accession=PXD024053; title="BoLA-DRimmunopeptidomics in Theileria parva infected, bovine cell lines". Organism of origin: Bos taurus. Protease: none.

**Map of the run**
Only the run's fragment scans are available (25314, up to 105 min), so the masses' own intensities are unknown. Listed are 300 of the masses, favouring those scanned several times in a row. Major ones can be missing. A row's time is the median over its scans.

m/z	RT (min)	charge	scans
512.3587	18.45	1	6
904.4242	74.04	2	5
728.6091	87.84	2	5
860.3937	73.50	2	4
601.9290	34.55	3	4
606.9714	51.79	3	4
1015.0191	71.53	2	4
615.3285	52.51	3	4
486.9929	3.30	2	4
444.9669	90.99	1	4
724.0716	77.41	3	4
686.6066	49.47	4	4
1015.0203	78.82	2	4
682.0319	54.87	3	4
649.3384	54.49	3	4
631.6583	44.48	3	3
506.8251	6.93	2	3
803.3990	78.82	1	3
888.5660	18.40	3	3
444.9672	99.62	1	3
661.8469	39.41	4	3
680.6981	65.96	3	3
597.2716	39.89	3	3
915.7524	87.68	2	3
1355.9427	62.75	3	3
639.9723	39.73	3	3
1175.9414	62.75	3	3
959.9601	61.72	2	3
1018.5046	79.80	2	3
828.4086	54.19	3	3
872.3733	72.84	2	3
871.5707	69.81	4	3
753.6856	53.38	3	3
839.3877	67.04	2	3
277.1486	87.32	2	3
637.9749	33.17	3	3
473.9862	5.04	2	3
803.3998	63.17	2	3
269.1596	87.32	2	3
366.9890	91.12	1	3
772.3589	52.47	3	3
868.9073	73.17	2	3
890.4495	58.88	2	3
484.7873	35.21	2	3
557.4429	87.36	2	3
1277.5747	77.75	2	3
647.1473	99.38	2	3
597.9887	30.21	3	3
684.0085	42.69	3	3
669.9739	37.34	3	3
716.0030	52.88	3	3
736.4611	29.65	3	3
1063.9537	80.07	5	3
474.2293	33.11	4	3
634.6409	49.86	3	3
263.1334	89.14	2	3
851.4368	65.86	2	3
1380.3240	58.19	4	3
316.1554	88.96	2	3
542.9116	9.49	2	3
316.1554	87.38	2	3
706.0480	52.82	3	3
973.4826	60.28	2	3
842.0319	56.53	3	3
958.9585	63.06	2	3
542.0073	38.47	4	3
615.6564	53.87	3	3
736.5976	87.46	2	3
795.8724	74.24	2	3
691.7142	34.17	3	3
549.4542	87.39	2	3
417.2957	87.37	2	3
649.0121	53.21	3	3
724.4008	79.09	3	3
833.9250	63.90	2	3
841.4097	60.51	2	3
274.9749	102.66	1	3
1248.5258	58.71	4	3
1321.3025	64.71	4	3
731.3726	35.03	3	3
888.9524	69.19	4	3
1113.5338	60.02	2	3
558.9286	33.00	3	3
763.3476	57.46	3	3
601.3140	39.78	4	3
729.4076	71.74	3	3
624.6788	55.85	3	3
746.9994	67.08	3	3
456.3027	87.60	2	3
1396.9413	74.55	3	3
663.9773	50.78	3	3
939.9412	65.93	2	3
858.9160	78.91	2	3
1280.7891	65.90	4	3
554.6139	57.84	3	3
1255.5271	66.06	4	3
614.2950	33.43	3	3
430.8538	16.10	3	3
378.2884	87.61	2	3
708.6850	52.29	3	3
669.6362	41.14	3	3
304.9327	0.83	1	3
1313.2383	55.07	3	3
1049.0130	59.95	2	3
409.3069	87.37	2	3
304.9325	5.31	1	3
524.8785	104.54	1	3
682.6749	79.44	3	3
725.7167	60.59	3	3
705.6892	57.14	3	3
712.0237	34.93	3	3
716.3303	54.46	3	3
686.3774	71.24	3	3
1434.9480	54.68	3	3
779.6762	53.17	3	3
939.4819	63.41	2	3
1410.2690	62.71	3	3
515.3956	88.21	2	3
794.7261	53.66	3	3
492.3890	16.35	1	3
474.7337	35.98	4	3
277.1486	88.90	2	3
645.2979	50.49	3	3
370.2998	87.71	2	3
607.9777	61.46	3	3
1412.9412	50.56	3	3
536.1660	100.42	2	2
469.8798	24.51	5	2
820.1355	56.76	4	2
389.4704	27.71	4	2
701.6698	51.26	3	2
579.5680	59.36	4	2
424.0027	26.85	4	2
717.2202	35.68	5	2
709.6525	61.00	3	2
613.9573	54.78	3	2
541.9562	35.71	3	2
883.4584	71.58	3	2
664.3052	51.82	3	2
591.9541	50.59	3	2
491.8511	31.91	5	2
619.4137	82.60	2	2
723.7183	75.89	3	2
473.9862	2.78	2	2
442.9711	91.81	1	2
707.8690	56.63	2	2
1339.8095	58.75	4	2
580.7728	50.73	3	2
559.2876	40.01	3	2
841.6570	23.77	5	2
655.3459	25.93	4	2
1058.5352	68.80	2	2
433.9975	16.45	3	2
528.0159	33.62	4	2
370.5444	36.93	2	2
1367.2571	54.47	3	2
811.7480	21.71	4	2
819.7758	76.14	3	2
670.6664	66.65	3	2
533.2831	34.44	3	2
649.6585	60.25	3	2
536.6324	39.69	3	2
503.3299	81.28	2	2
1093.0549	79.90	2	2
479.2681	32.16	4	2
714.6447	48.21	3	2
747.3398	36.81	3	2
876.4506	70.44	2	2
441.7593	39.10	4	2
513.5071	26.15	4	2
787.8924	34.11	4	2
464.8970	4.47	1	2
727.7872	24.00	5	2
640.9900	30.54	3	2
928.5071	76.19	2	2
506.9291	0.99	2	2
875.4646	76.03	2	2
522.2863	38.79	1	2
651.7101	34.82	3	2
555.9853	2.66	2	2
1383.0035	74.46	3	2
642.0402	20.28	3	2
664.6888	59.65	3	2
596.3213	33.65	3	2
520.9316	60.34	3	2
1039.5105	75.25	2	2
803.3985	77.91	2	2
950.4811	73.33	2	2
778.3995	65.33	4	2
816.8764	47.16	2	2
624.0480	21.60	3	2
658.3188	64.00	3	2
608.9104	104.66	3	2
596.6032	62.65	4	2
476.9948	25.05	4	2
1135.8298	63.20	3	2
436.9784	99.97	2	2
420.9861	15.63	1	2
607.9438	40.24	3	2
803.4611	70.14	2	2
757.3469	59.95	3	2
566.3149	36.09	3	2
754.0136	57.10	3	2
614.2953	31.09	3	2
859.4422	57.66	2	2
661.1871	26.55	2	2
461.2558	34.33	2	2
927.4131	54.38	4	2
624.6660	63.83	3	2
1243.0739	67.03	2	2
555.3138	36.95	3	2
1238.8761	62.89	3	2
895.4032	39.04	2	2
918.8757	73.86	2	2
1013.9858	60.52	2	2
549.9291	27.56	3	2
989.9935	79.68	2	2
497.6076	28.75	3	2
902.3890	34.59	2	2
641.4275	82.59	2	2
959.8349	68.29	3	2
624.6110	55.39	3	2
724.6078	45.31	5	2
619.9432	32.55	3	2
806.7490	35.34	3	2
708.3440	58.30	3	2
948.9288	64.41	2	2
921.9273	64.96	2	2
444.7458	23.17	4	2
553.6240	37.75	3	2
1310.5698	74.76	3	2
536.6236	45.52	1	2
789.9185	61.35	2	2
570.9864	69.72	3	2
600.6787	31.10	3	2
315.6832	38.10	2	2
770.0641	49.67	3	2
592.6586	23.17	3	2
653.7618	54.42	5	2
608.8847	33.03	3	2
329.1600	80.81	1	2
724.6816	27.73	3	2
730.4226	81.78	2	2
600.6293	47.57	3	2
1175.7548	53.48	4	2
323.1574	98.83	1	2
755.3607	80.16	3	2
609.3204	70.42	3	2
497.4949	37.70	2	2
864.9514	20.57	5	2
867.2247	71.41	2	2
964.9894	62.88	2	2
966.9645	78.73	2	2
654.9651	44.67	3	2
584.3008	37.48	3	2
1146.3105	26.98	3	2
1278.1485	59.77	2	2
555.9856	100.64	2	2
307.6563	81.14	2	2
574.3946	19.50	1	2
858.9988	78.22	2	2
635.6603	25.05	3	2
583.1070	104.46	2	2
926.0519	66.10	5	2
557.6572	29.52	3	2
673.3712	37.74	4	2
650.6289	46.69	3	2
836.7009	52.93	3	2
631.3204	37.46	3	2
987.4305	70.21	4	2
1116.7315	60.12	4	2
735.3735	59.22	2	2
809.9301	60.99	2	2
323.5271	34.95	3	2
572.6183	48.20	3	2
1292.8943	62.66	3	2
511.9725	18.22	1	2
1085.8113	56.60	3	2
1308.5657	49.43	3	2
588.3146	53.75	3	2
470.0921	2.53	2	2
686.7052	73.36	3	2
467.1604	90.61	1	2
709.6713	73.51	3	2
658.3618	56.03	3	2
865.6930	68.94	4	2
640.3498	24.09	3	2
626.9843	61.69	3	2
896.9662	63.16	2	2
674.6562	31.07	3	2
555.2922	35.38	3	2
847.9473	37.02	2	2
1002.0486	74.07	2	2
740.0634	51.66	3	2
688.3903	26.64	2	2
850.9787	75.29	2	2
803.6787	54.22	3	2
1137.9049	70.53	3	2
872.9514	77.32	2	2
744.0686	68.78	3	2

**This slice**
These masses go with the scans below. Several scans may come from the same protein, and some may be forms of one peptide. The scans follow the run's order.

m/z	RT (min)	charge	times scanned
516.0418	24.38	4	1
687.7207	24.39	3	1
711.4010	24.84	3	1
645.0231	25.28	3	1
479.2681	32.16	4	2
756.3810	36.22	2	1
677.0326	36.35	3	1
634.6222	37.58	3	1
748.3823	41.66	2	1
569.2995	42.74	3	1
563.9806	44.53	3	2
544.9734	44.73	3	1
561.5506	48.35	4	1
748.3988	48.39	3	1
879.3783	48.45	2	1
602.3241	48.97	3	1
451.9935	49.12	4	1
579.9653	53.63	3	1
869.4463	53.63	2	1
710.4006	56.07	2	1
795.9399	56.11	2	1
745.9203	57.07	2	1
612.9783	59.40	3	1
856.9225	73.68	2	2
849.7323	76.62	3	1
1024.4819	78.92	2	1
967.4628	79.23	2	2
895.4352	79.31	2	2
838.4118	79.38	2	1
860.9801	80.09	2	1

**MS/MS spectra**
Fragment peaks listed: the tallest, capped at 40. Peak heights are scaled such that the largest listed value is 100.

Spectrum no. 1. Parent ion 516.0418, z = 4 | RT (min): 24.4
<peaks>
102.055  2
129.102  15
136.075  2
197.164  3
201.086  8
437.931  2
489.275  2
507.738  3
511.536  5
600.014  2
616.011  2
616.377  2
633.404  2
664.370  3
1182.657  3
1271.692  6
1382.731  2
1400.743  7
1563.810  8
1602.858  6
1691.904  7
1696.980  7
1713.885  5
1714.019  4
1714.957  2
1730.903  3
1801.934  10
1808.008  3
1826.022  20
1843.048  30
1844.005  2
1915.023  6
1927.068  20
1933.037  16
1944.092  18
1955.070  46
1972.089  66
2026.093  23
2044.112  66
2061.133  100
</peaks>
Proposed sequence: KIQKYELQKARKAQEEA (very strong)
From: Intercellular adhesion molecule 1 (ICAM1, Q95132)
Fragment annotation:
mz,ion
102.055,imm E
136.075,imm Y
201.086,y2-H2O+
511.536,precursor-H2O++++
1271.692,y11+
1382.731,y12-H2O+
1400.743,y12+
1563.810,y13+
1691.904,y14+
1696.980,b14-NH3+
1714.019,b14+
1801.934,y15-H2O+
1826.022,b15-NH3+
1843.048,b15+
1915.023,y16-H2O+
1933.037,y16+
1944.092,a16+
1955.070,b16-NH3+
1972.089,b16+
2061.133,precursor+

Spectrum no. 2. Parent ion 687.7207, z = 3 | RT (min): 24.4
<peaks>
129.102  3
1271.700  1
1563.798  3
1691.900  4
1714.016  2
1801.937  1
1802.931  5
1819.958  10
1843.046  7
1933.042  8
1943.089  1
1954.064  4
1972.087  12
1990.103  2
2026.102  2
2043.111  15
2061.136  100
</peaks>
The same neutral mass as scan 1, in a different charge state and at about the same time. Shared peaks include that scan's b14+, b15+, b16+, y11+, y13+, y14+ and y16+.
Proposed sequence: KIQKYELQKARKAQEEA (very strong)
From: Intercellular adhesion molecule 1 (ICAM1, Q95132)
Fragment annotation:
mz,ion
1271.700,y11+
1563.798,y13+
1691.900,y14+
1714.016,b14+
1801.937,y15-H2O+
1802.931,y15-NH3+
1819.958,y15+
1843.046,b15+
1933.042,y16+
1954.064,b16-H2O+
1972.087,b16+
2061.136,precursor+

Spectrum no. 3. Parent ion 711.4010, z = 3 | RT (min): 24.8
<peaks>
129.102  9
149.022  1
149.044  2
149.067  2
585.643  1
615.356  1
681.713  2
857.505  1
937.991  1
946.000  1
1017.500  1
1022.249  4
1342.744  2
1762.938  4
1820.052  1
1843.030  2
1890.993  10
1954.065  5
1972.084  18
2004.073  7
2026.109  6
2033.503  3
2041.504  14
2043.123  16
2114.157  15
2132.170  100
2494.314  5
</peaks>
Relative to scan 2, the neutral mass is about 71.04 Da heavier. Shared peaks include that scan's b15+ and b16+. Moved by the same mass: that scan's y11+ to 1342.744 (y12+ here), y14+ to 1762.938 (y15+ here), y15+ to 1890.993 (y16+ here), y16+ to 2004.073 (y17+ here).
Proposed sequence: KIQKYELQKARKAQEEAA (strong)
From: Intercellular adhesion molecule 1 (ICAM1, Q95132)
Fragment annotation:
mz,ion
857.505,b14++
946.000,y16++
1342.744,y12+
1762.938,y15+
1843.030,b15+
1890.993,y16+
1954.065,b16-H2O+
1972.084,b16+
2004.073,y17+
2026.109,b17-NH3+
2043.123,b17+
2132.170,precursor+

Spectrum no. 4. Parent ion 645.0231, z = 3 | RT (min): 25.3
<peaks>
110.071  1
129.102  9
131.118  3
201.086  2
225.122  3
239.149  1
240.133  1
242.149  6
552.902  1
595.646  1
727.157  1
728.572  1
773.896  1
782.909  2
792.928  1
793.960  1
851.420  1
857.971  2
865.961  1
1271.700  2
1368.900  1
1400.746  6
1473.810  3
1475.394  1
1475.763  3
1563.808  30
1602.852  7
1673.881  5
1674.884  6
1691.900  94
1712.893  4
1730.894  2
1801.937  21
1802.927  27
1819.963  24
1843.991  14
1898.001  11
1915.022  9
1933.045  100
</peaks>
Against scan 1, the neutral mass is about 128.09 Da lighter. Recurring here: that scan's y11+, y12+, y13+ and y14+. Moved by the same mass: that scan's b16+ to 1843.991 (b15+ here).
Proposed sequence: IQKYELQKARKAQEEA (strong)
From: Intercellular adhesion molecule 1 (ICAM1, Q95132)
Fragment annotation:
mz,ion
201.086,y2-H2O+
225.122,b2-NH3+
242.149,b2+
773.896,y13-NH3++
857.971,b14++
1271.700,y11+
1400.746,y12+
1563.808,y13+
1673.881,y14-H2O+
1674.884,y14-NH3+
1691.900,y14+
1801.937,y15-H2O+
1802.927,y15-NH3+
1819.963,y15+
1843.991,b15+
1933.045,precursor+

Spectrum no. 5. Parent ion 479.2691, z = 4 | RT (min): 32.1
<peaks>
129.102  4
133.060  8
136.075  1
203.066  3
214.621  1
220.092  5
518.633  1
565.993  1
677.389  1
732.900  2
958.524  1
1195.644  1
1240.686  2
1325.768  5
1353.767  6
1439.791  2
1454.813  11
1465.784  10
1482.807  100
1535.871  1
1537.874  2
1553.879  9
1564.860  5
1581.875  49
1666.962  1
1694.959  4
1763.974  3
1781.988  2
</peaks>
Proposed sequence: RRDKLERATNIEVLSN (strong)
From: Cold shock domain-containing protein E1 (CSDE1, A0A3Q1ML77)
Fragment annotation:
mz,ion
133.060,y1+
203.066,y2-NH3+
214.621,b3++
220.092,y2+
677.389,b11++
732.900,b12-H2O++
1240.686,b10+
1325.768,a11+
1353.767,b11+
1454.813,a12+
1465.784,b12-NH3+
1482.807,b12+
1553.879,a13+
1564.860,b13-NH3+
1581.875,b13+
1666.962,a14+
1694.959,b14+
1763.974,b15-H2O+
1781.988,b15+

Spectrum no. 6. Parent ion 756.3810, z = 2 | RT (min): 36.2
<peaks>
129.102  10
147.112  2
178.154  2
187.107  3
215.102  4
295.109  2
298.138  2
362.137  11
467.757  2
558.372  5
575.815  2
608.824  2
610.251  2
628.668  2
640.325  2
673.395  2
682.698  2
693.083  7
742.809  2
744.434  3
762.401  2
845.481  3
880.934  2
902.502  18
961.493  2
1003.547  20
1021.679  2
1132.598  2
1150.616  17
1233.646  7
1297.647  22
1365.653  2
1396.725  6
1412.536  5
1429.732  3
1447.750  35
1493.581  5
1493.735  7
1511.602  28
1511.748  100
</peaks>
Proposed sequence: DVM(+15.99)FTGTADGRVVK (very strong)
From: Adipocyte plasma membrane-associated protein (APMAP, Q3T0E5)
Fragment annotation:
mz,ion
129.102,y1-H2O+
147.112,y1+
187.107,a2+
215.102,b2+
298.138,b3-CH4SO+
362.137,b3+
558.372,y5+
575.815,y11++
610.251,b5+
640.325,y12-H2O++
673.395,y6+
744.434,y7+
845.481,y8+
902.502,y9+
1003.547,y10+
1132.598,y11-H2O+
1150.616,y11+
1297.647,y12+
1365.653,b13+
1396.725,y13+
1511.748,precursor+

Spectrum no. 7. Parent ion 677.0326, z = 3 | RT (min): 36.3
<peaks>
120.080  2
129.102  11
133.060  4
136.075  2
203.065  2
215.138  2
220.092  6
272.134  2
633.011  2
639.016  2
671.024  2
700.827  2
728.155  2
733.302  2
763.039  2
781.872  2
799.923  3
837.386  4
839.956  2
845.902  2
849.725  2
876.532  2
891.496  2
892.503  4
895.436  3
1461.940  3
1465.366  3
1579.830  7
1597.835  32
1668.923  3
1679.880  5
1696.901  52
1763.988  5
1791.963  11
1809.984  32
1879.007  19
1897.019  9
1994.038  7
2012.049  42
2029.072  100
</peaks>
Compared with scan 5, the neutral mass is about 115.03 Da heavier. Recurring here: scan 5's y1+ and y2+. Moved by the same mass: scan 5's b12+ to 1597.835 (b13+ here), b13+ to 1696.901 (b14+ here), b14+ to 1809.984 (b15+ here), b15+ to 1897.019 (b16+ here).
Proposed sequence: DRRDKLERATNIEVLSN (strong)
From: Cold shock domain-containing protein E1 (CSDE1, A0A3Q1ML77)
Fragment annotation:
mz,ion
133.060,y1+
203.065,y2-NH3+
220.092,y2+
272.134,b2+
671.024,precursor-H2O+++
839.956,b14-H2O++
1579.830,b13-H2O+
1597.835,b13+
1679.880,b14-NH3+
1696.901,b14+
1791.963,b15-H2O+
1809.984,b15+
1879.007,b16-H2O+
1897.019,b16+
2029.072,precursor+

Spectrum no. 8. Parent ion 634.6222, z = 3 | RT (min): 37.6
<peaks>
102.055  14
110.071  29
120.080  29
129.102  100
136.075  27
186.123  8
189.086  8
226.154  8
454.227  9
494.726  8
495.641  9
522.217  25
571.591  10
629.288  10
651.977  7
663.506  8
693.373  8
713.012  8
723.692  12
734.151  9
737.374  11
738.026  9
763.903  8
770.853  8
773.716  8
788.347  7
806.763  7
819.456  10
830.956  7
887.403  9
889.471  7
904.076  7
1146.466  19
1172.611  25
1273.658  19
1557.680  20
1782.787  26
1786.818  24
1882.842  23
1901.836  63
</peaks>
Proposed sequence: DTKGFHSEEDIDSLHAT (strong)
From: Phospholipid-transporting ATPase (ATP11A, A0A3Q1M9T8)
Fragment annotation:
mz,ion
102.055,y1-H2O+
110.071,imm H
120.080,imm F
189.086,a2+
1146.466,b10+
1557.680,y14+
1782.787,b16+
1786.818,y16+

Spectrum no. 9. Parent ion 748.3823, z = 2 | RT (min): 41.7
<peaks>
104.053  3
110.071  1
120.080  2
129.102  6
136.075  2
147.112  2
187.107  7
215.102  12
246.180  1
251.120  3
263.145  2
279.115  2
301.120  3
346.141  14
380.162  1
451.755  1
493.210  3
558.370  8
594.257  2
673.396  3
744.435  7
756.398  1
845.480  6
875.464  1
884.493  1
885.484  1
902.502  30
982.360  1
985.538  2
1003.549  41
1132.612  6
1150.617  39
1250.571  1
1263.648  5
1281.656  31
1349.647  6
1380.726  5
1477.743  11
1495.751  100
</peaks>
Relative to scan 6, this peptide measures about 16.00 Da lighter. The peaks in common include scan 6's y1+, y5+, y6+, y7+, y8+, y9+, y10+ and y11+. Shifted by that mass: scan 6's b3+ to 346.141, b5+ to 594.257, b13+ to 1349.647, y12+ to 1281.656, y13+ to 1380.726.
Proposed sequence: DVMFTGTADGRVVK (very strong)
From: Adipocyte plasma membrane-associated protein (APMAP, Q3T0E5)
Fragment annotation:
mz,ion
104.053,imm M
120.080,imm F
129.102,y1-H2O+
147.112,y1+
187.107,a2+
215.102,b2+
246.180,y2+
251.120,internal MF-CO
279.115,internal MF
346.141,b3+
380.162,internal MFT
451.755,y9++
493.210,b4+
558.370,y5+
594.257,b5+
673.396,y6+
744.435,y7+
845.480,y8+
884.493,y9-H2O+
885.484,y9-NH3+
902.502,y9+
985.538,y10-H2O+
1003.549,y10+
1132.612,y11-H2O+
1150.617,y11+
1250.571,b12+
1263.648,y12-H2O+
1281.656,y12+
1349.647,b13+
1380.726,y13+
1495.751,precursor+

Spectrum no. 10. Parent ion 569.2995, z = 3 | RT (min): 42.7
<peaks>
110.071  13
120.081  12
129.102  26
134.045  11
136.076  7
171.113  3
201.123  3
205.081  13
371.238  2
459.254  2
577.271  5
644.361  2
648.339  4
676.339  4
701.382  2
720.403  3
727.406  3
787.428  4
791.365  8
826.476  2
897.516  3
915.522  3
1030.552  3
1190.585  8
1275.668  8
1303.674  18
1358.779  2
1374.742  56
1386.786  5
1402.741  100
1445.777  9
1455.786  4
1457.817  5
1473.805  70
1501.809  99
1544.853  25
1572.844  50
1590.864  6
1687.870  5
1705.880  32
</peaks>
Proposed sequence: DGRFTVDKDRLVVAD (very strong)
From: Neuronal cell adhesion molecule (NRCAM, A0A3Q1M3L7)
Fragment annotation:
mz,ion
120.081,imm F
134.045,y1+
171.113,internal VA
201.123,internal TV
205.081,y2+
577.271,b5+
676.339,b6+
787.428,y7+
791.365,b7+
897.516,y8-H2O+
915.522,y8+
1030.552,y9+
1190.585,b10+
1303.674,b11+
1374.742,a12+
1402.741,b12+
1473.805,a13+
1501.809,b13+
1544.853,a14+
1572.844,b14+
1590.864,y14+
1705.880,precursor+

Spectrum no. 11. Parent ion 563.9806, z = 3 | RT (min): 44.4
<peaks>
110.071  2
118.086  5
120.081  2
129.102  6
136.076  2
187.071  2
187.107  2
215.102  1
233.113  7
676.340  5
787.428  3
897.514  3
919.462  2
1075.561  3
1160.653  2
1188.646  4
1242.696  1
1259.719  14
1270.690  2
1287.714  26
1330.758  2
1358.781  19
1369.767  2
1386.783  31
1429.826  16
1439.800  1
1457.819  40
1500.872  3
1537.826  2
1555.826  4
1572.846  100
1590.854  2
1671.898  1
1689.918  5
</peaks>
Proposed sequence: GRFTVDKDRLVVADV (very strong)
From: Neuronal cell adhesion molecule (NRCAM, A0A3Q1M3L7)
Fragment annotation:
mz,ion
118.086,y1+
120.081,imm F
187.071,internal AD
215.102,y2-H2O+
233.113,y2+
676.340,b6+
919.462,b8+
1075.561,b9+
1160.653,a10+
1188.646,b10+
1259.719,a11+
1270.690,b11-NH3+
1287.714,b11+
1358.781,a12+
1369.767,b12-NH3+
1386.783,b12+
1429.826,a13+
1439.800,b13-H2O+
1457.819,b13+
1555.826,b14-NH3+
1572.846,b14+
1689.918,precursor+

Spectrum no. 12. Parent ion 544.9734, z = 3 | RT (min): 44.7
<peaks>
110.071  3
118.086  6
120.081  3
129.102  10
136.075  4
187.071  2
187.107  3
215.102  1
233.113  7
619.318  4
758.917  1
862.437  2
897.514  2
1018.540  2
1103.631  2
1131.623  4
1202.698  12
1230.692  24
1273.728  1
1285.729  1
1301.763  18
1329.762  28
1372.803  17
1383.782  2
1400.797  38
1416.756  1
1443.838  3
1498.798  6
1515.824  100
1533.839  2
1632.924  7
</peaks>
Relative to scan 11, this peptide measures about 57.02 Da lighter. Shared peaks include scan 11's y1+ and y2+. Moved by the same mass: scan 11's b6+ to 619.318 (b5+ here), b8+ to 862.437 (b7+ here), b9+ to 1018.540 (b8+ here), b10+ to 1131.623 (b9+ here), b11+ to 1230.692 (b10+ here).
Proposed sequence: RFTVDKDRLVVADV (very strong)
From: Neuronal cell adhesion molecule (NRCAM, A0A3Q1M3L7)
Fragment annotation:
mz,ion
118.086,y1+
120.081,imm F
187.071,internal AD
215.102,y2-H2O+
233.113,y2+
619.318,b5+
862.437,b7+
1018.540,b8+
1103.631,a9+
1131.623,b9+
1202.698,a10+
1230.692,b10+
1301.763,a11+
1329.762,b11+
1372.803,a12+
1383.782,b12-NH3+
1400.797,b12+
1498.798,b13-NH3+
1515.824,b13+

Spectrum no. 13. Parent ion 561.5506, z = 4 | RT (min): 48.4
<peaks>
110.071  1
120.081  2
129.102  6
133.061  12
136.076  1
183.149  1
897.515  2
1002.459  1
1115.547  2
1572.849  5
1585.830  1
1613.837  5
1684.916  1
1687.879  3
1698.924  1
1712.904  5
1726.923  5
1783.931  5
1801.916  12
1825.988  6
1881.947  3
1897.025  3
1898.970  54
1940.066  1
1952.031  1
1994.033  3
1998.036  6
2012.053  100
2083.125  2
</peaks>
Proposed sequence: LPNDGRFTVDKDRLVVADVN (strong)
From: Neuronal cell adhesion molecule (NRCAM, A0A3Q1M3L7)
Fragment annotation:
mz,ion
120.081,imm F
133.061,y1+
183.149,a2+
1115.547,b10+
1572.849,y14-H2O+
1698.924,a15+
1726.923,b15+
1825.988,b16+
1897.025,b17+
1994.033,b18-H2O+
2012.053,b18+

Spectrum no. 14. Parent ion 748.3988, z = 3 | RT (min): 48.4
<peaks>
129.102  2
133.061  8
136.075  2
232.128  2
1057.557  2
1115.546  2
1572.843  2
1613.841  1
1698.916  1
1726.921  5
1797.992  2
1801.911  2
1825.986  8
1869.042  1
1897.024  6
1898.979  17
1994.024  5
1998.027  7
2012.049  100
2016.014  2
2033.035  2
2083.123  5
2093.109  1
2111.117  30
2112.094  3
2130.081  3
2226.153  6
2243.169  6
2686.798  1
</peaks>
The same neutral mass as scan 13, in a different charge state and at about the same time. The peaks in common include that scan's b10+, b15+, b16+, b17+, b18+ and y1+.
Proposed sequence: LPNDGRFTVDKDRLVVADVN (strong)
From: Neuronal cell adhesion molecule (NRCAM, A0A3Q1M3L7)
Fragment annotation:
mz,ion
133.061,y1+
232.128,y2+
1115.546,b10+
1572.843,y14-H2O+
1698.916,a15+
1726.921,b15+
1797.992,a16+
1825.986,b16+
1897.024,b17+
1994.024,b18-H2O+
2012.049,b18+
2016.014,y18-NH3+
2033.035,y18+
2083.123,a19+
2093.109,b19-H2O+
2111.117,b19+
2112.094,y19-H2O+
2130.081,y19+
2243.169,precursor+

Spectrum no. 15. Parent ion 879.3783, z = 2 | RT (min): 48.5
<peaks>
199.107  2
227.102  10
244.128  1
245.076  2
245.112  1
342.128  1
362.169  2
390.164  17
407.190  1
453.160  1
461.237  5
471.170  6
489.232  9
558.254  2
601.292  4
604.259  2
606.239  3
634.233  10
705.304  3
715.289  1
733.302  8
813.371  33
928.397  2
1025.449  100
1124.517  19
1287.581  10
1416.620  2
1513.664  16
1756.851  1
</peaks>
Proposed sequence: DEPEYVPDPDAERPE (very strong)
From: Calnexin (CANX, A7Z066)
Fragment annotation:
mz,ion
227.102,y2-H2O+
245.076,b2+
245.112,y2+
342.128,b3+
390.164,internal PEY
407.190,y7++
453.160,b4-H2O+
471.170,b4+
489.232,internal PEYV
601.292,y5+
606.239,a5+
634.233,b5+
705.304,a6+
715.289,b6-H2O+
733.302,b6+
813.371,y7+
928.397,y8+
1025.449,y9+
1124.517,y10+
1287.581,y11+
1416.620,y12+

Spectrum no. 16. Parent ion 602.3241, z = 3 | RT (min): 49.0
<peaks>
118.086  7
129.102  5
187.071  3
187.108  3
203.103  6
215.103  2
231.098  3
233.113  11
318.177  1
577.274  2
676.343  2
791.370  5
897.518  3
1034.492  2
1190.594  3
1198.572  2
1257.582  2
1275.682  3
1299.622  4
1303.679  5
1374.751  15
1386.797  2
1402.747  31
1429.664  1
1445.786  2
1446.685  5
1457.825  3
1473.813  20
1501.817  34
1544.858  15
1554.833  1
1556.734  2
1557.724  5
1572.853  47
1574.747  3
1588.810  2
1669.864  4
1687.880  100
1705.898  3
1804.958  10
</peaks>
Against scan 10, this peptide measures about 99.07 Da heavier. Shared peaks include scan 10's b5+, b6+, b7+, b10+, b11+, b12+, b13+ and b14+. Shifted by that mass: that scan's y1+ to 233.113 (y2+ here).
Proposed sequence: DGRFTVDKDRLVVADV (very strong)
From: Neuronal cell adhesion molecule (NRCAM, A0A3Q1M3L7)
Fragment annotation:
mz,ion
118.086,y1+
187.071,internal AD
215.103,y2-H2O+
233.113,y2+
577.274,b5+
676.343,b6+
791.370,b7+
1034.492,b9+
1190.594,b10+
1275.682,a11+
1303.679,b11+
1374.751,a12+
1402.747,b12+
1473.813,a13+
1501.817,b13+
1544.858,a14+
1554.833,b14-H2O+
1572.853,b14+
1669.864,b15-H2O+
1687.880,b15+
1804.958,precursor+
Further peaks fit a co-eluting peptide: TEQFTAMRDLYMKNG, 3+, precursor 602.28. Ions: b2+ 231.098, y3+ 318.177, y10+ 1198.572, y11+ 1299.622, y12+ 1446.685, y13+ 1574.747

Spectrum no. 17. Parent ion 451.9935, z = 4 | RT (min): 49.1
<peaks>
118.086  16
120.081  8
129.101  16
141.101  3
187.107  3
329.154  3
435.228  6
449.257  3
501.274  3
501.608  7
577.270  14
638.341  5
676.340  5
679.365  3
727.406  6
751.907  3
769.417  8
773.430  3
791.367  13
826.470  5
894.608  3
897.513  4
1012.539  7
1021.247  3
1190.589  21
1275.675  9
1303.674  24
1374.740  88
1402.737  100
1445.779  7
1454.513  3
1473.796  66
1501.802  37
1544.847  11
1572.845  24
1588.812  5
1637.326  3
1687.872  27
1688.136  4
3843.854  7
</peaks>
The same neutral mass as scan 16, at another charge and at about the same time. Recurring here: scan 16's b7+, b10+, b11+, b12+, b13+, b14+, b15+ and y1+.
Proposed sequence: DGRFTVDKDRLVVADV (very strong)
From: Neuronal cell adhesion molecule (NRCAM, A0A3Q1M3L7)
Fragment annotation:
mz,ion
118.086,y1+
120.081,imm F
329.154,b3+
435.228,b11+++
501.274,b13+++
577.270,b5+
676.340,b6+
791.367,b7+
1190.589,b10+
1275.675,a11+
1303.674,b11+
1374.740,a12+
1402.737,b12+
1501.802,b13+
1544.847,a14+
1572.845,b14+
1687.872,b15+

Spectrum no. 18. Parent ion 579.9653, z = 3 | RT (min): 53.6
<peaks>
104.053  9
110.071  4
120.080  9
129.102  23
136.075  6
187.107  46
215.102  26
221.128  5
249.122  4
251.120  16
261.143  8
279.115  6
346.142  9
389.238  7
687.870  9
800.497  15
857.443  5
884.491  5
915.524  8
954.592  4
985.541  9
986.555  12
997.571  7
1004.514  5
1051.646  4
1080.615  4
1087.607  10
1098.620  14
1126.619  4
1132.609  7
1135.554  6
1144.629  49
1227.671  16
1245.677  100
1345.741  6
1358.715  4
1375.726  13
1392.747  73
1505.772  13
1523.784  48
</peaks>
Against scan 9, this peptide measures about 242.12 Da heavier. Recurring here: scan 9's b2+ and b3+. Moved by the same mass: that scan's y1+ to 389.238 (y3+ here), y5+ to 800.497 (y7+ here), y6+ to 915.524 (y8+ here), y7+ to 986.555 (y9+ here), y8+ to 1087.607 (y10+ here).
Proposed sequence: DVMFTGTADGRVVKLE (very strong)
From: Adipocyte plasma membrane-associated protein (APMAP, Q3T0E5)
Fragment annotation:
mz,ion
104.053,imm M
120.080,imm F
187.107,a2+
215.102,b2+
221.128,internal FT-CO
249.122,internal FT
251.120,internal MF-CO
261.143,y2+
279.115,internal MF
346.142,b3+
389.238,y3+
687.870,y13-H2O++
800.497,y7+
915.524,y8+
986.555,y9+
1087.607,y10+
1126.619,y11-H2O+
1144.629,y11+
1227.671,y12-H2O+
1245.677,y12+
1375.726,y13-NH3+
1392.747,y13+
1505.772,y14-H2O+
1523.784,y14+

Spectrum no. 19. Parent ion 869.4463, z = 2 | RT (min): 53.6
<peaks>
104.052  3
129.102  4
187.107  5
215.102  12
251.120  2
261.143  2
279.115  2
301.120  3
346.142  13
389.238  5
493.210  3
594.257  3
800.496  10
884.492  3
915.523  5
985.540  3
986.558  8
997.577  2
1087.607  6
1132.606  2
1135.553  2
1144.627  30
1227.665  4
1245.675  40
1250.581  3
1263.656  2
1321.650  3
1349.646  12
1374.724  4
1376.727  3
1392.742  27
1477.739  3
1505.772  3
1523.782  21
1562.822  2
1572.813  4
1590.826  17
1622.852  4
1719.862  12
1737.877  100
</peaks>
The same neutral mass as scan 18, in a different charge state and at about the same time. Shared peaks include scan 18's y7+, y8+, y9+, y10+, y11+, y12+, y13+ and y14+.
Proposed sequence: DVMFTGTADGRVVKLE (very strong)
From: Adipocyte plasma membrane-associated protein (APMAP, Q3T0E5)
Fragment annotation:
mz,ion
104.052,imm M
187.107,a2+
215.102,b2+
251.120,internal MF-CO
261.143,y2+
279.115,internal MF
346.142,b3+
389.238,y3+
493.210,b4+
594.257,b5+
800.496,y7+
915.523,y8+
986.558,y9+
1087.607,y10+
1144.627,y11+
1227.665,y12-H2O+
1245.675,y12+
1250.581,b12+
1321.650,a13+
1349.646,b13+
1374.724,y13-H2O+
1392.742,y13+
1477.739,b14+
1505.772,y14-H2O+
1523.782,y14+
1562.822,a15+
1572.813,b15-H2O+
1590.826,b15+
1622.852,y15+
1737.877,precursor+

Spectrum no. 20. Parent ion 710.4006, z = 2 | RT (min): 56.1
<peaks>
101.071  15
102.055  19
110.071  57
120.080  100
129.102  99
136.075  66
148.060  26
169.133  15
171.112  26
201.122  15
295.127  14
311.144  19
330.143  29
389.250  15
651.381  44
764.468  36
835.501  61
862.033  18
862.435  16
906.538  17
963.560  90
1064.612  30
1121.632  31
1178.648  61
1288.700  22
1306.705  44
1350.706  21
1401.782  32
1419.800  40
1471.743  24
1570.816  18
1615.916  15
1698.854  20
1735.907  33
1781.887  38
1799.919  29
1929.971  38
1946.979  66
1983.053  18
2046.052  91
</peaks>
Proposed sequence: IGAGGTGAALYVTRL (very strong)
From: Cytochrome c oxidase subunit NDUFA4 (NDUFA4, Q01321)
Fragment annotation:
mz,ion
136.075,imm Y
171.112,b2+
389.250,y3+
651.381,y5+
764.468,y6+
835.501,y7+
906.538,y8+
963.560,y9+
1064.612,y10+
1121.632,y11+
1178.648,y12+
1288.700,b14+
1306.705,y14+
1419.800,precursor+

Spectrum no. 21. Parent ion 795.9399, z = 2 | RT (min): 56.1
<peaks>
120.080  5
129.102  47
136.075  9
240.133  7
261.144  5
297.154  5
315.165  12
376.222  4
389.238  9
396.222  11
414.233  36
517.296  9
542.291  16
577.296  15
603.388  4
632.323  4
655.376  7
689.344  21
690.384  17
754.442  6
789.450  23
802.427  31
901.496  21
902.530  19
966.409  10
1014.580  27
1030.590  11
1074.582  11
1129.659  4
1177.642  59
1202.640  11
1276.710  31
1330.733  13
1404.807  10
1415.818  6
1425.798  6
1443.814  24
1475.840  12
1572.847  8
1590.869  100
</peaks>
Proposed sequence: DAKVYLVLGDQKLE (very strong)
From: Intercellular adhesion molecule 1 (ICAM1, Q95132)
Fragment annotation:
mz,ion
136.075,imm Y
261.144,y2+
297.154,b3-H2O+
315.165,b3+
376.222,internal VYL
389.238,y3+
396.222,b4-H2O+
414.233,b4+
517.296,y4+
577.296,b5+
632.323,y5+
689.344,y6+
690.384,b6+
789.450,b7+
802.427,y7+
901.496,y8+
902.530,b8+
1014.580,y9+
1074.582,b10+
1177.642,y10+
1202.640,b11+
1276.710,y11+
1330.733,b12+
1404.807,y12+
1415.818,a13+
1425.798,b13-H2O+
1443.814,b13+
1475.840,y13+
1590.869,precursor+

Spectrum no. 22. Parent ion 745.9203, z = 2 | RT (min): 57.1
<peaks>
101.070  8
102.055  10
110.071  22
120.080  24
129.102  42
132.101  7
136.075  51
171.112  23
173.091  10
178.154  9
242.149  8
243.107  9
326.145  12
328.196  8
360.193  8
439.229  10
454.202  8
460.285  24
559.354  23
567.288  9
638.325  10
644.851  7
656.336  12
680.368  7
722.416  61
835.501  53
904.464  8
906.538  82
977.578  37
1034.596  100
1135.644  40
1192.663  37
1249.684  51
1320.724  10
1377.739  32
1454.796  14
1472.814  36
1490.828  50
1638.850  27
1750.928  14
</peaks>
Compared with scan 20, the neutral mass is about 71.04 Da heavier. Recurring here: that scan's b2+. Shifted by that mass: scan 20's y3+ to 460.285 (y4+ here), y5+ to 722.416 (y6+ here), y6+ to 835.501 (y7+ here), y7+ to 906.538 (y8+ here), y8+ to 977.578 (y9+ here).
Proposed sequence: IGAGGTGAALYVTRLA (very strong)
From: Cytochrome c oxidase subunit NDUFA4 (NDUFA4, Q01321)
Fragment annotation:
mz,ion
136.075,imm Y
171.112,b2+
242.149,b3+
243.107,internal GAGG
439.229,b6-H2O+
460.285,y4+
559.354,y5+
567.288,b8-H2O+
638.325,b9-H2O+
644.851,b14++
656.336,b9+
680.368,y15-H2O++
722.416,y6+
835.501,y7+
906.538,y8+
977.578,y9+
1034.596,y10+
1135.644,y11+
1192.663,y12+
1249.684,y13+
1320.724,y14+
1377.739,y15+
1490.828,precursor+

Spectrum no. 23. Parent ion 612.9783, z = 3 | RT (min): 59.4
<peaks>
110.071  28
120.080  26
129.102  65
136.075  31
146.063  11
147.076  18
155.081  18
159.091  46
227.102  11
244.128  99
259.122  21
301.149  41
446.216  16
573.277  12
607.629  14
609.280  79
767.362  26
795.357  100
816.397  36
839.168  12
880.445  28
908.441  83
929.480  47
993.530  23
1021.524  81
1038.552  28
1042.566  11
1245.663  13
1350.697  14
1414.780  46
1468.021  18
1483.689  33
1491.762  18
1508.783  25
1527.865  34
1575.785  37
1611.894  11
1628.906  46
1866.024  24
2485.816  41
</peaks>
Proposed sequence: RSMAYWILKNSWGPQ (very strong)
From: Cathepsin W (CTSW, F1MHV4)
Fragment annotation:
mz,ion
136.075,imm Y
147.076,y1+
155.081,internal GP
159.091,imm W
227.102,y2-NH3+
244.128,y2+
301.149,y3+
446.216,b4+
609.280,b5+
767.362,a6+
795.357,b6+
816.397,y7+
880.445,a7+
908.441,b7+
929.480,y8+
993.530,a8+
1021.524,b8+
1042.566,y9+
1350.697,b11+
1575.785,b13-H2O+

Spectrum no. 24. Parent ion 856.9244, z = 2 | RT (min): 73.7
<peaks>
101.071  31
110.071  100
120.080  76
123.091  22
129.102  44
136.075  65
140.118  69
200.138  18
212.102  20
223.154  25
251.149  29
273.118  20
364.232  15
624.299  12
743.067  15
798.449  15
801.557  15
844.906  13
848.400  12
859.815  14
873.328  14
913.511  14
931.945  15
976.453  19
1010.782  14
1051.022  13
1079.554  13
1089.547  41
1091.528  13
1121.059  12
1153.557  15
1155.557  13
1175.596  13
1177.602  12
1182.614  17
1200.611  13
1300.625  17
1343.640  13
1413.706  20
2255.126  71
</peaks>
Proposed sequence: LTEEEFVQLYGSQVA (weak)
From: Cathepsin W (CTSW, F1MHV4), if the peptide is right
Fragment annotation:
mz,ion
101.071,imm Q
120.080,imm F
136.075,imm Y
273.118,internal GSQ
624.299,y6+
848.400,b7+
976.453,b8+
1089.547,b9+

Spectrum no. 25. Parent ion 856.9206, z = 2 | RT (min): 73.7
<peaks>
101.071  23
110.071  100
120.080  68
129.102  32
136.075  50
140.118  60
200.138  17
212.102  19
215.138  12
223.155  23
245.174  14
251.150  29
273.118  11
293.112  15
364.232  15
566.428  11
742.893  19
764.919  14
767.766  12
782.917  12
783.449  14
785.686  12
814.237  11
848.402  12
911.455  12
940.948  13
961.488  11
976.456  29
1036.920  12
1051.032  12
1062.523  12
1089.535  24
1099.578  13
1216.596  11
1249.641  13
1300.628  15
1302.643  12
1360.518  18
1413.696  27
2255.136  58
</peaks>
Proposed sequence: LTEEEFVQLYGSQVA (strong)
From: Cathepsin W (CTSW, F1MHV4)
Fragment annotation:
mz,ion
101.071,imm Q
120.080,imm F
136.075,imm Y
215.138,b2+
273.118,internal GSQ
848.402,b7+
976.456,b8+
1089.535,b9+

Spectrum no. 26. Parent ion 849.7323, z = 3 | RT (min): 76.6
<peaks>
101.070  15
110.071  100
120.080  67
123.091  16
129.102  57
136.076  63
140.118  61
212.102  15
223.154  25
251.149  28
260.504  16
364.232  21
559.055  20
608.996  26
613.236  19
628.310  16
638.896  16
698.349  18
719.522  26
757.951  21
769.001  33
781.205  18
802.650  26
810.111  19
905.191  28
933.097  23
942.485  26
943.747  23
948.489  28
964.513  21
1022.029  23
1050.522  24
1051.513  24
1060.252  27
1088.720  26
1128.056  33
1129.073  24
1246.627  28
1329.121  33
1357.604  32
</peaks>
Proposed sequence: no peptide assigned

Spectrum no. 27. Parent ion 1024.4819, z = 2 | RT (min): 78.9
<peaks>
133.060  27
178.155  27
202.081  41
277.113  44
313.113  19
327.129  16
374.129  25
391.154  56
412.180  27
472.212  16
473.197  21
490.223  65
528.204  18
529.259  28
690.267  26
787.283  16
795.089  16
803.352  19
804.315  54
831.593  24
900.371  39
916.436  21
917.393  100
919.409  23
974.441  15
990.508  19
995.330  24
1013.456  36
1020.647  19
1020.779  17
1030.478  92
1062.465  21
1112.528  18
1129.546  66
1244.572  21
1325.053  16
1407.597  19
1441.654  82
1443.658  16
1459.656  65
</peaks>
Proposed sequence: NPDNSFEILVDQSVVNSGN (very strong)
From: Calnexin (CANX, A7Z066)
Fragment annotation:
mz,ion
133.060,y1+
202.081,internal NS
277.113,y3+
327.129,b3+
374.129,y4-NH3+
391.154,y4+
472.212,y5-H2O+
473.197,y5-NH3+
490.223,y5+
528.204,b5+
690.267,internal PDNSFE
787.283,b7-NH3+
804.315,b7+
900.371,b8-NH3+
917.393,b8+
919.409,y9+
1013.456,b9-NH3+
1030.478,b9+
1112.528,b10-NH3+
1129.546,b10+
1244.572,b11+
1441.654,b13-H2O+
1459.656,b13+

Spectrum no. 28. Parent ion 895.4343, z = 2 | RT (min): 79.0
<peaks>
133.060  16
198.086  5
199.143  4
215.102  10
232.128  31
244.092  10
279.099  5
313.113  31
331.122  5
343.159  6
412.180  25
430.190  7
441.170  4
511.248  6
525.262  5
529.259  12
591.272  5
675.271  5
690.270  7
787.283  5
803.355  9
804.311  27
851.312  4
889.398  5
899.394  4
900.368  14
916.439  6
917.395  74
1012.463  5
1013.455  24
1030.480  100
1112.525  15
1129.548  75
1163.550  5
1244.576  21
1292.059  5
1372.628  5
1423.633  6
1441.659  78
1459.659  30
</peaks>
Compared with scan 27, the neutral mass is about 258.10 Da lighter. The peaks in common include scan 27's b7+, b8+, b9+, b10+, b11+, b13+ and y1+. Moved by the same mass: that scan's y5+ to 232.128 (y2+ here).
Proposed sequence: NPDNSFEILVDQSVVN (very strong)
From: Calnexin (CANX, A7Z066)
Fragment annotation:
mz,ion
133.060,y1+
199.143,internal VV
215.102,y2-NH3+
232.128,y2+
244.092,internal DQ
313.113,internal DQS-H2O
331.122,internal DQS
343.159,internal VDQ
430.190,internal VDQS
441.170,b4+
529.259,y5-NH3+
675.271,b6+
690.270,internal PDNSFE
787.283,b7-NH3+
804.311,b7+
889.398,a8+
900.368,b8-NH3+
917.395,b8+
1012.463,b9-H2O+
1013.455,b9-NH3+
1030.480,b9+
1112.525,b10-NH3+
1129.548,b10+
1244.576,b11+
1372.628,b12+
1441.659,b13-H2O+
1459.659,b13+

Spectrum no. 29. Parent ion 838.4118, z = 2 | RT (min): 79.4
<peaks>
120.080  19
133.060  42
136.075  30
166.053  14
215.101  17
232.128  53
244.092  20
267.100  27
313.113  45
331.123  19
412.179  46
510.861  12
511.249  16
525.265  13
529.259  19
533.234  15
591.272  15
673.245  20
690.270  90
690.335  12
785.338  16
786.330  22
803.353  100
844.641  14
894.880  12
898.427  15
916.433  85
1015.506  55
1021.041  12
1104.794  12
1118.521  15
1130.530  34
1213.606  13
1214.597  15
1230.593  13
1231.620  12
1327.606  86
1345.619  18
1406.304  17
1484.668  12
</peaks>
Relative to scan 28, this peptide measures about 114.05 Da lighter. The peaks in common include scan 28's y1+ and y2+. Shifted by that mass: scan 28's b7+ to 690.270 (b6+ here), b8+ to 803.353 (b7+ here), b9+ to 916.433 (b8+ here), b10+ to 1015.506 (b9+ here), b11+ to 1130.530 (b10+ here).
Proposed sequence: PDNSFEILVDQSVVN (very strong)
From: Calnexin (CANX, A7Z066)
Fragment annotation:
mz,ion
120.080,imm F
133.060,y1+
215.101,y2-NH3+
232.128,y2+
244.092,internal DQ
313.113,internal DQS-H2O
331.123,internal DQS
529.259,y5-NH3+
673.245,b6-NH3+
690.270,b6+
785.338,b7-H2O+
786.330,b7-NH3+
803.353,b7+
898.427,b8-H2O+
916.433,b8+
1015.506,b9+
1130.530,b10+
1327.606,b12-H2O+
1345.619,b12+

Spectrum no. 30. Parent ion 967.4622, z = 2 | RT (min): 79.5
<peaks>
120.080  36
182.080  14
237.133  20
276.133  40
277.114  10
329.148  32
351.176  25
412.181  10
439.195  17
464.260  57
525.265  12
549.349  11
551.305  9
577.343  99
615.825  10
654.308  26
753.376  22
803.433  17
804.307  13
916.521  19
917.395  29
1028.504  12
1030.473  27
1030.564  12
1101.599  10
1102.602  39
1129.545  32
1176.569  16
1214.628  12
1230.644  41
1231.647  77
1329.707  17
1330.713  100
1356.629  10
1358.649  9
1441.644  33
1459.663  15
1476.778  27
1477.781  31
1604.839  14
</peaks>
Compared with scan 27, the neutral mass is about 114.04 Da lighter. Shared peaks include scan 27's b7+, b8+, b9+, b10+ and b13+. Shifted by that mass: that scan's y4+ to 277.114 (y3+ here).
Proposed sequence: NPDNSFEILVDQSVVNSG (strong)
From: Calnexin (CANX, A7Z066)
Fragment annotation:
mz,ion
120.080,imm F
277.114,y3+
804.307,b7+
917.395,b8+
1030.473,b9+
1129.545,b10+
1441.644,b13-H2O+
1459.663,b13+
Further peaks fit a co-eluting peptide: VHNIIPEINAEVFQFY, 2+, precursor 967.00. Ions: y1+ 182.080, b2+ 237.133, y2+ 329.148, b3+ 351.176, b4+ 464.260, b5+ 577.343, b7+ 803.433, b8+ 916.521, b9+ 1030.564, b10+ 1101.599, b11+ 1230.644, b12+ 1329.707, b13+ 1476.778, b14+ 1604.839

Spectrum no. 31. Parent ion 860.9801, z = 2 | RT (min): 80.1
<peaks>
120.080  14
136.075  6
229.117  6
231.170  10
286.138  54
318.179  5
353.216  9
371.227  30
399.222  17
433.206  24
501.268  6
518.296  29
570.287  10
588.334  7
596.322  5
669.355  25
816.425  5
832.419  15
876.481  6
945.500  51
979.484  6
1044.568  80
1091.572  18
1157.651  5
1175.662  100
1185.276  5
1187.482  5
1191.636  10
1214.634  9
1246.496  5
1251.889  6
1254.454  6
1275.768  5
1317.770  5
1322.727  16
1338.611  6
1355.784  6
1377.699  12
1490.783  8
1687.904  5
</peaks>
Proposed sequence: LDGLFPASDAKVYLVL (strong)
From: Intercellular adhesion molecule 1 (ICAM1, Q95132)
Fragment annotation:
mz,ion
120.080,imm F
136.075,imm Y
229.117,b2+
231.170,y2+
286.138,b3+
318.179,internal GLF
371.227,a4+
399.222,b4+
433.206,internal DGLF
570.287,internal PASDAK
588.334,y11++
1157.651,y11-H2O+
1175.662,y11+
1214.634,b12+
1322.727,y12+
1377.699,b13+
1490.783,b14+

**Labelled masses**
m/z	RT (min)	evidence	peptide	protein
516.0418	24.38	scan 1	KIQKYELQKARKAQEEA	ICAM1
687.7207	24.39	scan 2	KIQKYELQKARKAQEEA	ICAM1
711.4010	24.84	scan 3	KIQKYELQKARKAQEEAA	ICAM1
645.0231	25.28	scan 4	IQKYELQKARKAQEEA	ICAM1
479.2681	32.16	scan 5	RRDKLERATNIEVLSN	CSDE1
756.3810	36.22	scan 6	DVM(+15.99)FTGTADGRVVK	APMAP
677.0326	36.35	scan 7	DRRDKLERATNIEVLSN	CSDE1
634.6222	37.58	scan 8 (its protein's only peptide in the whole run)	DTKGFHSEEDIDSLHAT	ATP11A (rests on one peptide)
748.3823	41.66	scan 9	DVMFTGTADGRVVK	APMAP
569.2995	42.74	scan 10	DGRFTVDKDRLVVAD	NRCAM
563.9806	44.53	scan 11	GRFTVDKDRLVVADV	NRCAM
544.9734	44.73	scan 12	RFTVDKDRLVVADV	NRCAM
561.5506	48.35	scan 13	LPNDGRFTVDKDRLVVADVN	NRCAM
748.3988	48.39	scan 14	LPNDGRFTVDKDRLVVADVN	NRCAM
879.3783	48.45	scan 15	DEPEYVPDPDAERPE	CANX
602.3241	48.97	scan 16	DGRFTVDKDRLVVADV	NRCAM
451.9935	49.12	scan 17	DGRFTVDKDRLVVADV	NRCAM
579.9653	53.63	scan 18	DVMFTGTADGRVVKLE	APMAP
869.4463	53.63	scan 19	DVMFTGTADGRVVKLE	APMAP
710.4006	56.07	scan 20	IGAGGTGAALYVTRL	NDUFA4
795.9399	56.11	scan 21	DAKVYLVLGDQKLE	ICAM1
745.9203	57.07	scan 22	IGAGGTGAALYVTRLA	NDUFA4
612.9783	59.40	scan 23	RSMAYWILKNSWGPQ	CTSW
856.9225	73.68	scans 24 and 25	LTEEEFVQLYGSQVA	CTSW
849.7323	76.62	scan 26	unassigned	-
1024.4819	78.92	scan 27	NPDNSFEILVDQSVVNSGN	CANX
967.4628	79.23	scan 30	NPDNSFEILVDQSVVNSG	CANX
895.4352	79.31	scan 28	NPDNSFEILVDQSVVN	CANX
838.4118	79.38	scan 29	PDNSFEILVDQSVVN	CANX
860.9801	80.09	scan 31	LDGLFPASDAKVYLVL	ICAM1

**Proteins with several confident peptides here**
- Scans 1, 2, 3, 4, 21 and 31: 5 peptides of Intercellular adhesion molecule 1 (ICAM1, Q95132). These scans cover residues 239-260 and 508-525 of its 535 residues.
- Scans 5 and 7: 2 peptides of Cold shock domain-containing protein E1 (CSDE1, A0A3Q1ML77). These scans cover residues 369-385 of its 844 residues.
- Scans 6, 9, 18 and 19: 2 peptides of Adipocyte plasma membrane-associated protein (APMAP, Q3T0E5). These scans cover residues 109-124 of its 412 residues.
- Scans 10, 11, 12, 13, 14, 16 and 17: 5 peptides of Neuronal cell adhesion molecule (NRCAM, A0A3Q1M3L7). These scans cover residues 582-601 of its 1195 residues.
- Scans 15, 27, 28, 29 and 30: 5 peptides of Calnexin (CANX, A7Z066). These scans cover residues 244-262 and 327-341 of its 593 residues.
- Scans 20 and 22: 2 peptides of Cytochrome c oxidase subunit NDUFA4 (NDUFA4, Q01321). These scans cover residues 22-37 of its 82 residues.
- Scans 23 and 25: 2 peptides of Cathepsin W (CTSW, F1MHV4). These scans cover residues 94-108 and 320-334 of its 374 residues. Scan 24 may belong here too.